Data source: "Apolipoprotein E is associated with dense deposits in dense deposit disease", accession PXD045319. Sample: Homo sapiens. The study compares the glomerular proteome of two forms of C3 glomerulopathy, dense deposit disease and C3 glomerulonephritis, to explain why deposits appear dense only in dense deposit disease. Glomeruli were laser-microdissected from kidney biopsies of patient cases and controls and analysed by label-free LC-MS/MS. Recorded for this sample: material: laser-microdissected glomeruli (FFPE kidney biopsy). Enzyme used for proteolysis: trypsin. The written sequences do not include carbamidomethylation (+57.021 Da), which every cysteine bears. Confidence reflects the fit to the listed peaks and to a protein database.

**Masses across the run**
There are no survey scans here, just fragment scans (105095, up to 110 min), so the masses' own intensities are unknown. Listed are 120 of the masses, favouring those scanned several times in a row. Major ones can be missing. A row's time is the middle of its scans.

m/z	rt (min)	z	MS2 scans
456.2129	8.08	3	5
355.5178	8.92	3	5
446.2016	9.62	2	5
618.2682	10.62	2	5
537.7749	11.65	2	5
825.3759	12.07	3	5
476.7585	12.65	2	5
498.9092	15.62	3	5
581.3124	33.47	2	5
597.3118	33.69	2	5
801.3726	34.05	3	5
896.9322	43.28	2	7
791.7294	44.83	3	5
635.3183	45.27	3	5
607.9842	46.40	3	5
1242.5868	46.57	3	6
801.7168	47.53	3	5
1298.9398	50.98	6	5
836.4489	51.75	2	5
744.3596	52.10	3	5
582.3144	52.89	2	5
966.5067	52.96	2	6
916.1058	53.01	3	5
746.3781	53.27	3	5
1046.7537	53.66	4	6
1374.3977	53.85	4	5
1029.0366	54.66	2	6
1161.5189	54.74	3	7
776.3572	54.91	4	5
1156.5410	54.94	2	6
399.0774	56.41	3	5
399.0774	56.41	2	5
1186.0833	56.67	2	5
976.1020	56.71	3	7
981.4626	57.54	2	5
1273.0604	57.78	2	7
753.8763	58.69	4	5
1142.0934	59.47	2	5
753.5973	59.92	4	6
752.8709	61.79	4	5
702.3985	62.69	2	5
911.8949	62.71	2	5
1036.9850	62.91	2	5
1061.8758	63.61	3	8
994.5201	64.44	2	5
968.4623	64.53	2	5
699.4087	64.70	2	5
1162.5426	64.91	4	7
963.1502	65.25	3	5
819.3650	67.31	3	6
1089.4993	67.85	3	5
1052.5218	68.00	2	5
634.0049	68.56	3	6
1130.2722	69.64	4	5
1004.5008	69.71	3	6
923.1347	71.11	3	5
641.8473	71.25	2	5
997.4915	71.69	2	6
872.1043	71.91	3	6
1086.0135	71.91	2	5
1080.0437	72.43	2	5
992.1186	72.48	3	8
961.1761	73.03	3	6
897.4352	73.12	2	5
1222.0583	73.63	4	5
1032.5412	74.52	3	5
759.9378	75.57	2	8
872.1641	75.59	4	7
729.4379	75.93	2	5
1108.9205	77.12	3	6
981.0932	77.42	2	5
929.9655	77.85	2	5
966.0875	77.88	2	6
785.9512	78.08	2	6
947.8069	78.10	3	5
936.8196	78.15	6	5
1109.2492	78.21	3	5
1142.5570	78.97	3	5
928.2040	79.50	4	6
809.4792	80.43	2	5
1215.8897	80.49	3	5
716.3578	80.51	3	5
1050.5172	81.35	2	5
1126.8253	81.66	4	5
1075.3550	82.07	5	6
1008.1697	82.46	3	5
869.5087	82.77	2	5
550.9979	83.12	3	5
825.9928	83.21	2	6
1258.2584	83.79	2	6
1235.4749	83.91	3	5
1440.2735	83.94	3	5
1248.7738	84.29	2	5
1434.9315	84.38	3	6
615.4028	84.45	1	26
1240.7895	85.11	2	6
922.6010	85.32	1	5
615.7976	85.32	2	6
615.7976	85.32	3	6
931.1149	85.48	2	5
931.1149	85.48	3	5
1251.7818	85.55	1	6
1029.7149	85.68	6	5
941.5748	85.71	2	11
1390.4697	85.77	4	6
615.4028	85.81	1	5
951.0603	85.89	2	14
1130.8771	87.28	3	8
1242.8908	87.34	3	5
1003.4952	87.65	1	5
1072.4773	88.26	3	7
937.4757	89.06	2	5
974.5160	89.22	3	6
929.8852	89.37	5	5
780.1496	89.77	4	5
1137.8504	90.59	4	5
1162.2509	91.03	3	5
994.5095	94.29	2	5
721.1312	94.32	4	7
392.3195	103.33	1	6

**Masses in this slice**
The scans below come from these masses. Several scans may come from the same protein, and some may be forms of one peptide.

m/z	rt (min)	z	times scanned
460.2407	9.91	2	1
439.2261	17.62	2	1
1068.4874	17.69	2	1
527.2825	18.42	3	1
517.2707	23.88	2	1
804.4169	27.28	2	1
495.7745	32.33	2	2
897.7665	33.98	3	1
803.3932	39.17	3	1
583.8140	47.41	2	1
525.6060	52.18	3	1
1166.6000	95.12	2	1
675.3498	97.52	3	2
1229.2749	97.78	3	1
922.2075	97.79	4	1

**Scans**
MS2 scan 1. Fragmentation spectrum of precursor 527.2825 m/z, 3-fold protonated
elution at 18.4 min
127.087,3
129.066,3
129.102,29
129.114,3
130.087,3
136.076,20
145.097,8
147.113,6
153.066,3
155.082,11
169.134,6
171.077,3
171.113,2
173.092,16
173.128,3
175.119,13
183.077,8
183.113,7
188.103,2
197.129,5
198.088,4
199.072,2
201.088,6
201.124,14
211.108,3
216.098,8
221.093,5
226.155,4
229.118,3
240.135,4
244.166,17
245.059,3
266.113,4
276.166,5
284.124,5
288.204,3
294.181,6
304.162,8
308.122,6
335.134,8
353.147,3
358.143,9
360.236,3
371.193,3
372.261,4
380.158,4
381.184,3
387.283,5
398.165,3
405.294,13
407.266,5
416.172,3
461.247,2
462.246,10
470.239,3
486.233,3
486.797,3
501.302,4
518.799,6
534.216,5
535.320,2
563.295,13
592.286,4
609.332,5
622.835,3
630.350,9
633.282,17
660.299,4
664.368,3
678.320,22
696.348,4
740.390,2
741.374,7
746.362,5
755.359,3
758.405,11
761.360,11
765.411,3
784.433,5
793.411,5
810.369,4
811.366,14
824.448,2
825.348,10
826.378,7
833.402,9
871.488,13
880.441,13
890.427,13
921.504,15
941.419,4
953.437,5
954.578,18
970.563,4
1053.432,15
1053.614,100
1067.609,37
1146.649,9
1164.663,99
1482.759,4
Suggested sequence: EATNPPVIQEEKPK
P(correct): 99%
From: Protein disulfide-isomerase A3 (PDIA3, P30101)
Ion assignments: y1-H2O at 129.10, y1-NH3 at 130.09, y1 at 147.11, a2 at 173.09, b2-H2O at 183.08, b2 at 201.09, y2-H2O at 226.16, y2 at 244.17, b3-H2O at 284.12, internal PPV at 294.18, y6-NH3(2+) at 371.19, y3 at 372.26, b4-H2O at 398.17, internal PPVI at 407.27, b4 at 416.17, y4 at 501.30, y5 at 630.35, internal PPVIQE at 664.37, y6-H2O at 740.39, y6-NH3 at 741.37, y6 at 758.41, y7 at 871.49, y8 at 970.56, y9 at 1067.61, y10-H2O at 1146.65, y10 at 1164.66
Probable second peptide in the scan: YGSIVDDER, charge 2, m/z 527.25; its peaks: y1 at 175.12, b2 at 221.09, y2 at 304.16, b3 at 308.12, y4 at 534.22, y5 at 633.28, y7 at 833.40, y8 at 890.43

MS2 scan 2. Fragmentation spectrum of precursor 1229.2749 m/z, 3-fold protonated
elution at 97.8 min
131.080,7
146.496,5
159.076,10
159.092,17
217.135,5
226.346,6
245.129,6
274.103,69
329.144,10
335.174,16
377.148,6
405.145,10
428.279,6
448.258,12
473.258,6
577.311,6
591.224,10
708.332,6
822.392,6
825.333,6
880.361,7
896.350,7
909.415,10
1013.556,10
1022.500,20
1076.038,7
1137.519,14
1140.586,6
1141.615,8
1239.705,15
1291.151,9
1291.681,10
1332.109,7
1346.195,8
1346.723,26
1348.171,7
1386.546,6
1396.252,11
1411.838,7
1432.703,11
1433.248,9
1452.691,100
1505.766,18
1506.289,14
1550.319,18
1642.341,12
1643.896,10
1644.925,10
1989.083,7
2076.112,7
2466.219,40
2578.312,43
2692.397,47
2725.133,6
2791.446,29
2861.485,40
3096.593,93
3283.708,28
Suggested sequence: SADMWSFAVLLWELVTREVPFADLSNMEIGMK
P(correct): 99%
From: Scaffold protein ILK (ILK, Q13418)
Ion assignments: a2 at 131.08, b2 at 159.08, imm W at 159.09, internal PF-CO at 217.14, internal PF at 245.13, b3 at 274.10, y3 at 335.17, a4 at 377.15, b4 at 405.15, y4 at 448.26, y5 at 577.31, b5 at 591.22, y6 at 708.33, y7 at 822.39, b7 at 825.33, b8 at 896.35, y8 at 909.42, y9 at 1022.50, y10 at 1137.52, y23(2+) at 1346.20, b25(2+) at 1432.70, y13 at 1452.69, y22 at 2578.31, y25 at 2861.49

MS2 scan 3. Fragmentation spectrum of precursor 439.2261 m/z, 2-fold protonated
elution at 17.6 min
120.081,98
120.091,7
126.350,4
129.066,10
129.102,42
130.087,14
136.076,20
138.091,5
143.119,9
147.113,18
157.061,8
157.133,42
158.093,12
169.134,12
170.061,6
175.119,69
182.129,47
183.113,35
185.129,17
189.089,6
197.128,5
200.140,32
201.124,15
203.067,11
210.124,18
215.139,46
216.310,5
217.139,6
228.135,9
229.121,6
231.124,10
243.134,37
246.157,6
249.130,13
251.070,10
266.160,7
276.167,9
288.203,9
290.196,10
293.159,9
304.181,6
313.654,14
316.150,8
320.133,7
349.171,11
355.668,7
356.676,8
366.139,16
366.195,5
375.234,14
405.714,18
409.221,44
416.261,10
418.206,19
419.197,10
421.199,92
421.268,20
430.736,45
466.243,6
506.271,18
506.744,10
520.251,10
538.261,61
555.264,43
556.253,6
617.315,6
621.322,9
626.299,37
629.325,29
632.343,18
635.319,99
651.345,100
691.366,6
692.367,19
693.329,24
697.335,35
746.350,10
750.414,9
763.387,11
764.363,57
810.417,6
Suggested sequence: LEEMVTR
P(correct): 95%
From: Tumor susceptibility gene 101 protein (TSG101, Q99816)
Ion assignments: y1-NH3 at 158.09, y1 at 175.12, a2 at 215.14, b2 at 243.13, y2 at 276.17, y3 at 375.23, y4 at 506.27, y5 at 635.32, y6-H2O at 746.35, y6 at 764.36
Probable second peptide in the scan: KHEAFESDLAAHQDR, charge 4, m/z 439.21; its peaks: b2 at 266.16, y3 at 418.21, b4 at 466.24, y4 at 555.26, y5 at 626.30, y6 at 697.34, y7 at 810.42

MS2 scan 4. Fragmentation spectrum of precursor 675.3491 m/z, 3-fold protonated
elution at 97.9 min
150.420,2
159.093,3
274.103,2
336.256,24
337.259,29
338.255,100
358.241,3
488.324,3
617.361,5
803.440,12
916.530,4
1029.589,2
Suggested sequence: SADMWSFAVLLWELVTR
P(correct): 90%
From: Scaffold protein ILK (ILK, Q13418)
Ion assignments: imm W at 159.09, b3 at 274.10, y4 at 488.32, y5 at 617.36, y6 at 803.44, y7 at 916.53, y8 at 1029.59

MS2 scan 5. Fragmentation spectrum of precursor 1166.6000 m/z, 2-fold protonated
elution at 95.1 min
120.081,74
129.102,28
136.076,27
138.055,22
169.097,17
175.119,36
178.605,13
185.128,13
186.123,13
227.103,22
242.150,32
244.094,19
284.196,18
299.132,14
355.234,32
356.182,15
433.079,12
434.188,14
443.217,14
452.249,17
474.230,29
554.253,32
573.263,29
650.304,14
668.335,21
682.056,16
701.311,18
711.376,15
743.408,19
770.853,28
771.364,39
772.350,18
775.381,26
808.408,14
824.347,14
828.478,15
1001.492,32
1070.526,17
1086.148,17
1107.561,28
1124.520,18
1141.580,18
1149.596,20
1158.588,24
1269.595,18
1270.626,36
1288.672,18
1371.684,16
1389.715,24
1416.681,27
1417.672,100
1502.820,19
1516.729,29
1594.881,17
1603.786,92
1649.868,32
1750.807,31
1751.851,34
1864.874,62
Suggested sequence: LGLALNFSVFYYEILN[Deamidated]SPDR
P(correct): 70%
From: 14-3-3 protein epsilon (YWHAE, P62258), if the peptide is right
Ion assignments: imm F at 120.08, imm Y at 136.08, y1 at 175.12, internal GLA at 242.15, b3 at 284.20, b4 at 355.23, y4 at 474.23, b12-NH3 at 1371.68, y11 at 1417.67, y12 at 1516.73, y13 at 1603.79, y14 at 1750.81, y15 at 1864.87

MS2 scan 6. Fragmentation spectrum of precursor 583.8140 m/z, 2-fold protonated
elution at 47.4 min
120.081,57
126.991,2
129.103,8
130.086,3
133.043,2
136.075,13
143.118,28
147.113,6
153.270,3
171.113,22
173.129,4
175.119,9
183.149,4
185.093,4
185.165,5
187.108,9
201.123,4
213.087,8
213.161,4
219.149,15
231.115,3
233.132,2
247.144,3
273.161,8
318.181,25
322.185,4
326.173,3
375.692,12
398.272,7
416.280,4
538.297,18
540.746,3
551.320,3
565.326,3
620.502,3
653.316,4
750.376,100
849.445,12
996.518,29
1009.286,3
Suggested sequence: AVFVPDIYSR
P(correct): 99%
From: E3 UFM1-protein ligase 1 (UFL1, O94874)
Ion assignments: imm F at 120.08, imm Y at 136.08, a2 at 143.12, b2 at 171.11, y1 at 175.12, internal PD-CO at 185.09, internal PD at 213.09, internal VF-CO at 219.15, internal VF at 247.14, b3 at 318.18, internal PDI at 326.17, y6(2+) at 375.69, y4 at 538.30, y6 at 750.38, y7 at 849.45, y8 at 996.52

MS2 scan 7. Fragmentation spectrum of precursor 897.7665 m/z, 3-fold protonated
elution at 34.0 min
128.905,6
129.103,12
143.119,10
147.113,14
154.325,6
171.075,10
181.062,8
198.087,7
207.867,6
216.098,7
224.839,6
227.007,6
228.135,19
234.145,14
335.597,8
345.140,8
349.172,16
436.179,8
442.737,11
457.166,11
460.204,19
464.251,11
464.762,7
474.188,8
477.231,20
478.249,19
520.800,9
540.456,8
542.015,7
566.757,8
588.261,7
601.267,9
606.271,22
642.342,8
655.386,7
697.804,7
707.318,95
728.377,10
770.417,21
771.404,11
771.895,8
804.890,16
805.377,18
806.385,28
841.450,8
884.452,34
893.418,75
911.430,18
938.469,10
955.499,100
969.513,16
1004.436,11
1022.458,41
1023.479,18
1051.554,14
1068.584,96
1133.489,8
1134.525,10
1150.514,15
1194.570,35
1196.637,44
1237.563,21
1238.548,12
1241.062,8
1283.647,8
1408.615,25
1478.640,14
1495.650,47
Suggested sequence: VQWK[Methyl]VDNALQSGNSQESVTEQDSK
P(correct): 85%
From: Immunoglobulin kappa light chain (P0DOX7) (or a close relative)
Ion assignments: y1-H2O at 129.10, y1 at 147.11, internal QS-H2O at 198.09, internal QS at 216.10, b2 at 228.14, y2 at 234.15, internal SQE at 345.14, y3 at 349.17, b7(2+) at 442.74, y4-NH3 at 460.20, y4 at 477.23, b8(2+) at 478.25, y10-H2O(2+) at 566.76, y5-H2O at 588.26, y5 at 606.27, b11(2+) at 642.34, b5 at 655.39, y6 at 707.32, b6 at 770.42, y7 at 806.39, b7 at 884.45, y8 at 893.42, b8-NH3 at 938.47, b8 at 955.50, y9-H2O at 1004.44, y9 at 1022.46, b9-NH3 at 1051.55, b9 at 1068.58, y10-NH3 at 1133.49, y10 at 1150.51, b10 at 1196.64, y11 at 1237.56, y13 at 1408.62, y14-NH3 at 1478.64, y14 at 1495.65

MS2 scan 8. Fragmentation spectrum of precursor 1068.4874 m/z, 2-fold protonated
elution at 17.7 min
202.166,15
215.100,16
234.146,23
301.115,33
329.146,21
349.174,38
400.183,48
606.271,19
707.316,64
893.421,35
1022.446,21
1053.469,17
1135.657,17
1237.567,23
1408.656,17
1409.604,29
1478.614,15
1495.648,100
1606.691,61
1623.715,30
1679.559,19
Compared with scan 7, this peptide measures about 555.32 Da lighter. Shared peaks include that scan's y2, y3, y5, y6, y8, y9, y11 and y14. Shifted by that mass: that scan's b6 to 215.10 (b2 here), b8 to 400.18 (b4 here).
Suggested sequence: VDNALQSGNSQESVTEQDSK
P(correct): 99%
From: Immunoglobulin kappa light chain (P0DOX7) (or a close relative)
Ion assignments: b2 at 215.10, y2 at 234.15, internal DNA at 301.12, b3 at 329.15, y3 at 349.17, b4 at 400.18, y5 at 606.27, y6 at 707.32, y8 at 893.42, y9 at 1022.45, y11 at 1237.57, y14-NH3 at 1478.61, y14 at 1495.65, y15-NH3 at 1606.69, y15 at 1623.72

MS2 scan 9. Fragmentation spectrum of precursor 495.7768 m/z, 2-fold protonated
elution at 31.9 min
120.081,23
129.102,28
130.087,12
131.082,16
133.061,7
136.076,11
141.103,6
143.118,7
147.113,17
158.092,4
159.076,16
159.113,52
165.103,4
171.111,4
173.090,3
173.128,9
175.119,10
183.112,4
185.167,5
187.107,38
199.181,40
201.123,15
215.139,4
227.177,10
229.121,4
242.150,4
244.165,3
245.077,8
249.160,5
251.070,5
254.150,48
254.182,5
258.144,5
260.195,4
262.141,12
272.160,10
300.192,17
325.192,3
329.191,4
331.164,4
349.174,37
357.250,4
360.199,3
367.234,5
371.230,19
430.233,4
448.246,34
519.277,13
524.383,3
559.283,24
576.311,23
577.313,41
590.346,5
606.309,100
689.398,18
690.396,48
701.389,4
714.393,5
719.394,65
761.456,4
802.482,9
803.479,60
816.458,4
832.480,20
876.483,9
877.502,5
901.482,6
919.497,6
Suggested sequence: ASLISAVSDK
P(correct): 99%
From: Tumor susceptibility gene 101 protein (TSG101, Q99816)
Ion assignments: y1-H2O at 129.10, y1-NH3 at 130.09, a2 at 131.08, internal AV-CO at 143.12, y1 at 147.11, b2 at 159.08, internal AV at 171.11, internal SL-CO at 173.13, internal SL-H2O at 183.11, internal LI-CO at 199.18, internal SL at 201.12, internal LI at 227.18, a3 at 244.17, b3-H2O at 254.15, internal SAV at 258.14, y2 at 262.14, b3 at 272.16, y3-H2O at 331.16, y3 at 349.17, y7(2+) at 360.20, b4-H2O at 367.23, internal ISAV at 371.23, y4-H2O at 430.23, y4 at 448.25, y5 at 519.28, y6 at 606.31, y7-H2O at 701.39, y7 at 719.39, y8 at 832.48, y9 at 919.50
Probable second peptide in the scan: SVLLQVSSR, charge 2, m/z 494.79; its peaks: y1 at 175.12, b2 at 187.11, b3 at 300.19, y5 at 576.31, y6 at 689.40, y7 at 802.48

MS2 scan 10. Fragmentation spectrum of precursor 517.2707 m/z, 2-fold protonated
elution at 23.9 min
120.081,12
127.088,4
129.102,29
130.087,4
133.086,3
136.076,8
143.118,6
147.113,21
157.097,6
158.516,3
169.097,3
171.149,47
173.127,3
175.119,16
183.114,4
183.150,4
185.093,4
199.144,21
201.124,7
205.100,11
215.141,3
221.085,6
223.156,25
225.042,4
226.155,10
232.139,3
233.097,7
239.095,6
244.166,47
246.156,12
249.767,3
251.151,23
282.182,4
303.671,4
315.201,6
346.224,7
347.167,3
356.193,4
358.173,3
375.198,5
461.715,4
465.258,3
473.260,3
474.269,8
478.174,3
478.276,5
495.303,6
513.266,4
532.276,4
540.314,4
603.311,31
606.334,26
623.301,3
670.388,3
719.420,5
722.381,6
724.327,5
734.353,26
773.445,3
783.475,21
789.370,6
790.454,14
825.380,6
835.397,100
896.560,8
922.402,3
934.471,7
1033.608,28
Suggested sequence: VVTMEVEAR
P(correct): 99%
From: Copine-1 (CPNE1, Q99829)
Ion assignments: a2 at 171.15, y1 at 175.12, b2 at 199.14, y2 at 246.16, b3-H2O at 282.18, y3-NH3 at 358.17, y3 at 375.20, y4 at 474.27, y5 at 603.31, y6 at 734.35, y7 at 835.40, y8 at 934.47

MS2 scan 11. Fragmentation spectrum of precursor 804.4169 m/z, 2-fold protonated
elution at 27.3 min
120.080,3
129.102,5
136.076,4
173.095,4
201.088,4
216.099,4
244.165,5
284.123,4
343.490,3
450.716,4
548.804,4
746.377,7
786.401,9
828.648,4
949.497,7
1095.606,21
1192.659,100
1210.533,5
Suggested sequence: EATNPPVIQEEK[Formyl]PK
P(correct): 35%
From: Protein disulfide-isomerase A3 (PDIA3, P30101), if the peptide is right
Ion assignments: y1-H2O at 129.10, b2 at 201.09, internal TN at 216.10, y2 at 244.17, b3-H2O at 284.12, y6 at 786.40, y9 at 1095.61, y10 at 1192.66

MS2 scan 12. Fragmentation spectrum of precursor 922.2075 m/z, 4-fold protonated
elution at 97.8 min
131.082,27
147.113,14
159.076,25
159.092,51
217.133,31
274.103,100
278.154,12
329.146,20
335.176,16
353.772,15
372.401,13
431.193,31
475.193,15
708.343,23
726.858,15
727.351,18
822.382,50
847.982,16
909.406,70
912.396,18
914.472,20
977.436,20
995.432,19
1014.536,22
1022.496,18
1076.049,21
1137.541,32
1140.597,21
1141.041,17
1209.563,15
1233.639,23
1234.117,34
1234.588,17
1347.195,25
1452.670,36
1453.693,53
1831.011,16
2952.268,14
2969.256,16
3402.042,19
Same neutral mass as scan 2, at another charge and at about the same time. The peaks in common include that scan's b3, y3, y6, y7, y8, y9, y10 and y13.
Suggested sequence: SADMWSFAVLLWELVTREVPFADLSNMEIGMK
P(correct): 90%
From: Scaffold protein ILK (ILK, Q13418)
Ion assignments: a2 at 131.08, y1 at 147.11, b2 at 159.08, imm W at 159.09, b3 at 274.10, y2 at 278.15, y3 at 335.18, internal PFAD at 431.19, y6 at 708.34, y13(2+) at 726.86, y7 at 822.38, y8 at 909.41, b9 at 995.43, y9 at 1022.50, y10 at 1137.54, y13 at 1452.67

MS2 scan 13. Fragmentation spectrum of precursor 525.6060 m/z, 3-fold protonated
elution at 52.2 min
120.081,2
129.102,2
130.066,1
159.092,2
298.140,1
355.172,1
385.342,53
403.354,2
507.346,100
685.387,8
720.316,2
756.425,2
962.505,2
Suggested sequence: MYAPAWVAPEALQK
P(correct): 60%
From: Scaffold protein ILK (ILK, Q13418), if the peptide is right
Ion assignments: y1-H2O at 129.10, imm W at 159.09, y6 at 685.39, b6 at 720.32, y7 at 756.43

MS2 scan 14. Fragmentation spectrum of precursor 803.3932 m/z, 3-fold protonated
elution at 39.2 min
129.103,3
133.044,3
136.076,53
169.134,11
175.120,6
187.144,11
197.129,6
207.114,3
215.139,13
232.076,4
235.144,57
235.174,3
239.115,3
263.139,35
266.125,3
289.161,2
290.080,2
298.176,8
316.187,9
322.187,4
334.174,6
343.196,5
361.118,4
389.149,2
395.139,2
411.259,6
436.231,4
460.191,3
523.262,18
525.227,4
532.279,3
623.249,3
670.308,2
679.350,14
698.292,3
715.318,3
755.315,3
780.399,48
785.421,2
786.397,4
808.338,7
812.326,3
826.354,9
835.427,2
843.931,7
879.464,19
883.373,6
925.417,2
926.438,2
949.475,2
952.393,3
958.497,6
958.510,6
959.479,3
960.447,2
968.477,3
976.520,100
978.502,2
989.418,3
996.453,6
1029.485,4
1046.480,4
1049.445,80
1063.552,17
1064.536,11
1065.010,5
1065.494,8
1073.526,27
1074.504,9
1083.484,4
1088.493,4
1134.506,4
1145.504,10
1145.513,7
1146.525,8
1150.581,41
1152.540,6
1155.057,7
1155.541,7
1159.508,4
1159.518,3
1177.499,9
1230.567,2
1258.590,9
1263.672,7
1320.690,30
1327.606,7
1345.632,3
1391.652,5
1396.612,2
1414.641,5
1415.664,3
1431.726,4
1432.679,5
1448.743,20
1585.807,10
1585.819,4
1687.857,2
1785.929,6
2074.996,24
Suggested sequence: VYACEVTHQGLSSPVTK[Formyl]SFNR
P(correct): 90%
From: Immunoglobulin kappa light chain (P0DOX7) (or a close relative)
Ion assignments: imm C(cam) at 133.04, imm Y at 136.08, internal PV-CO at 169.13, y1 at 175.12, internal PV at 197.13, internal AC at 232.08, a2 at 235.14, internal TH at 239.12, b2 at 263.14, internal HQ at 266.13, y2 at 289.16, internal CE at 290.08, internal PVT at 298.18, b3 at 334.17, internal ACE at 361.12, internal CEV at 389.15, internal YAC at 395.14, y3 at 436.23, y4 at 523.26, y9(2+) at 532.28, b5 at 623.25, y5 at 679.35, y6 at 780.40, y15-NH3(2+) at 835.43, y15(2+) at 843.93, y7 at 879.46, y17-NH3(2+) at 949.48, y8-H2O at 958.51, y8-NH3 at 959.48, y8 at 976.52, y18-NH3(2+) at 1029.49, y9 at 1063.55, y19-NH3(2+) at 1065.01, y19(2+) at 1073.53, b9 at 1088.49, b10 at 1145.50, y20-NH3(2+) at 1146.53, y10 at 1150.58, y20(2+) at 1155.06, b11 at 1258.59, y11 at 1263.67, y12 at 1320.69, b12-H2O at 1327.61, b12 at 1345.63, b13-H2O at 1414.64, y13-NH3 at 1431.73, y13 at 1448.74, y14 at 1585.81, y16 at 1785.93, y18 at 2075.00

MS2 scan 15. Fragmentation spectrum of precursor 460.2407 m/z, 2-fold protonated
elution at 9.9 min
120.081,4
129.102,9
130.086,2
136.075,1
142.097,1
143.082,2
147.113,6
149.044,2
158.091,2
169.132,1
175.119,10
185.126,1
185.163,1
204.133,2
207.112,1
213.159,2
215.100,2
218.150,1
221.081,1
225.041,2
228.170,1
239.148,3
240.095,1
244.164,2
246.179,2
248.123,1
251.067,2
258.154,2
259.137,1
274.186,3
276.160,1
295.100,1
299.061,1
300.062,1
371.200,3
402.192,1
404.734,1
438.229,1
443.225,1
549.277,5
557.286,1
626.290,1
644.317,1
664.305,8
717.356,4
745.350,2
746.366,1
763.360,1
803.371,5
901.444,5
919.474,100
Suggested sequence: VRDWSTR
P(correct): 99%
From: Scaffold protein ILK (ILK, Q13418)
Ion assignments: y1-NH3 at 158.09, y1 at 175.12, b2-NH3 at 239.15, y2-H2O at 258.15, y2-NH3 at 259.14, b3 at 371.20, y6-NH3(2+) at 402.19, y4 at 549.28, b4 at 557.29, b5 at 644.32, y5 at 664.31, b6 at 745.35, y6-NH3 at 803.37, p at 919.47

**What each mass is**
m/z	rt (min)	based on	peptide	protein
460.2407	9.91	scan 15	VRDWSTR	ILK
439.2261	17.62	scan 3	LEEMVTR	TSG101
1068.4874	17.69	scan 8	VDNALQSGNSQESVTEQDSK	Immunoglobulin kappa light chain (P0DOX7) (or a close relative)
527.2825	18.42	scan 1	EATNPPVIQEEKPK	PDIA3
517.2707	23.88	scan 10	VVTMEVEAR	CPNE1
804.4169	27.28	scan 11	EATNPPVIQEEK[Formyl]PK (only a guess)	PDIA3, if the peptide is right
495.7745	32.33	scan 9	ASLISAVSDK	TSG101
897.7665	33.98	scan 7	VQWK[Methyl]VDNALQSGNSQESVTEQDSK	Immunoglobulin kappa light chain (P0DOX7) (or a close relative)
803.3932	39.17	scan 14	VYACEVTHQGLSSPVTK[Formyl]SFNR	Immunoglobulin kappa light chain (P0DOX7) (or a close relative)
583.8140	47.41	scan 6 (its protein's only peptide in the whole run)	AVFVPDIYSR	UFL1 (rests on one peptide)
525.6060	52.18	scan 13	MYAPAWVAPEALQK (uncertain)	ILK, if the peptide is right
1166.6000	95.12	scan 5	LGLALNFSVFYYEILN[Deamidated]SPDR (uncertain)	YWHAE, if the peptide is right
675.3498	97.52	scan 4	SADMWSFAVLLWELVTR	ILK
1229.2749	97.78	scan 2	SADMWSFAVLLWELVTREVPFADLSNMEIGMK	ILK
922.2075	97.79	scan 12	SADMWSFAVLLWELVTREVPFADLSNMEIGMK	ILK

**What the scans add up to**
- Scans 2, 4, 12 and 15: 3 peptides of Scaffold protein ILK (ILK, Q13418). These scans cover residues 224-230 and 372-403 of its 452 residues. Scan 13 may belong here too.
- Scans 3 and 9: 2 peptides of Tumor susceptibility gene 101 protein (TSG101, Q99816). These scans cover residues 228-237 and 270-276 of its 390 residues.
- Scans 7, 8 and 14: 3 peptides of Immunoglobulin kappa light chain (P0DOX7). These scans cover residues 146-169 and 191-211 of its 214 residues. Each could also come from a close relative.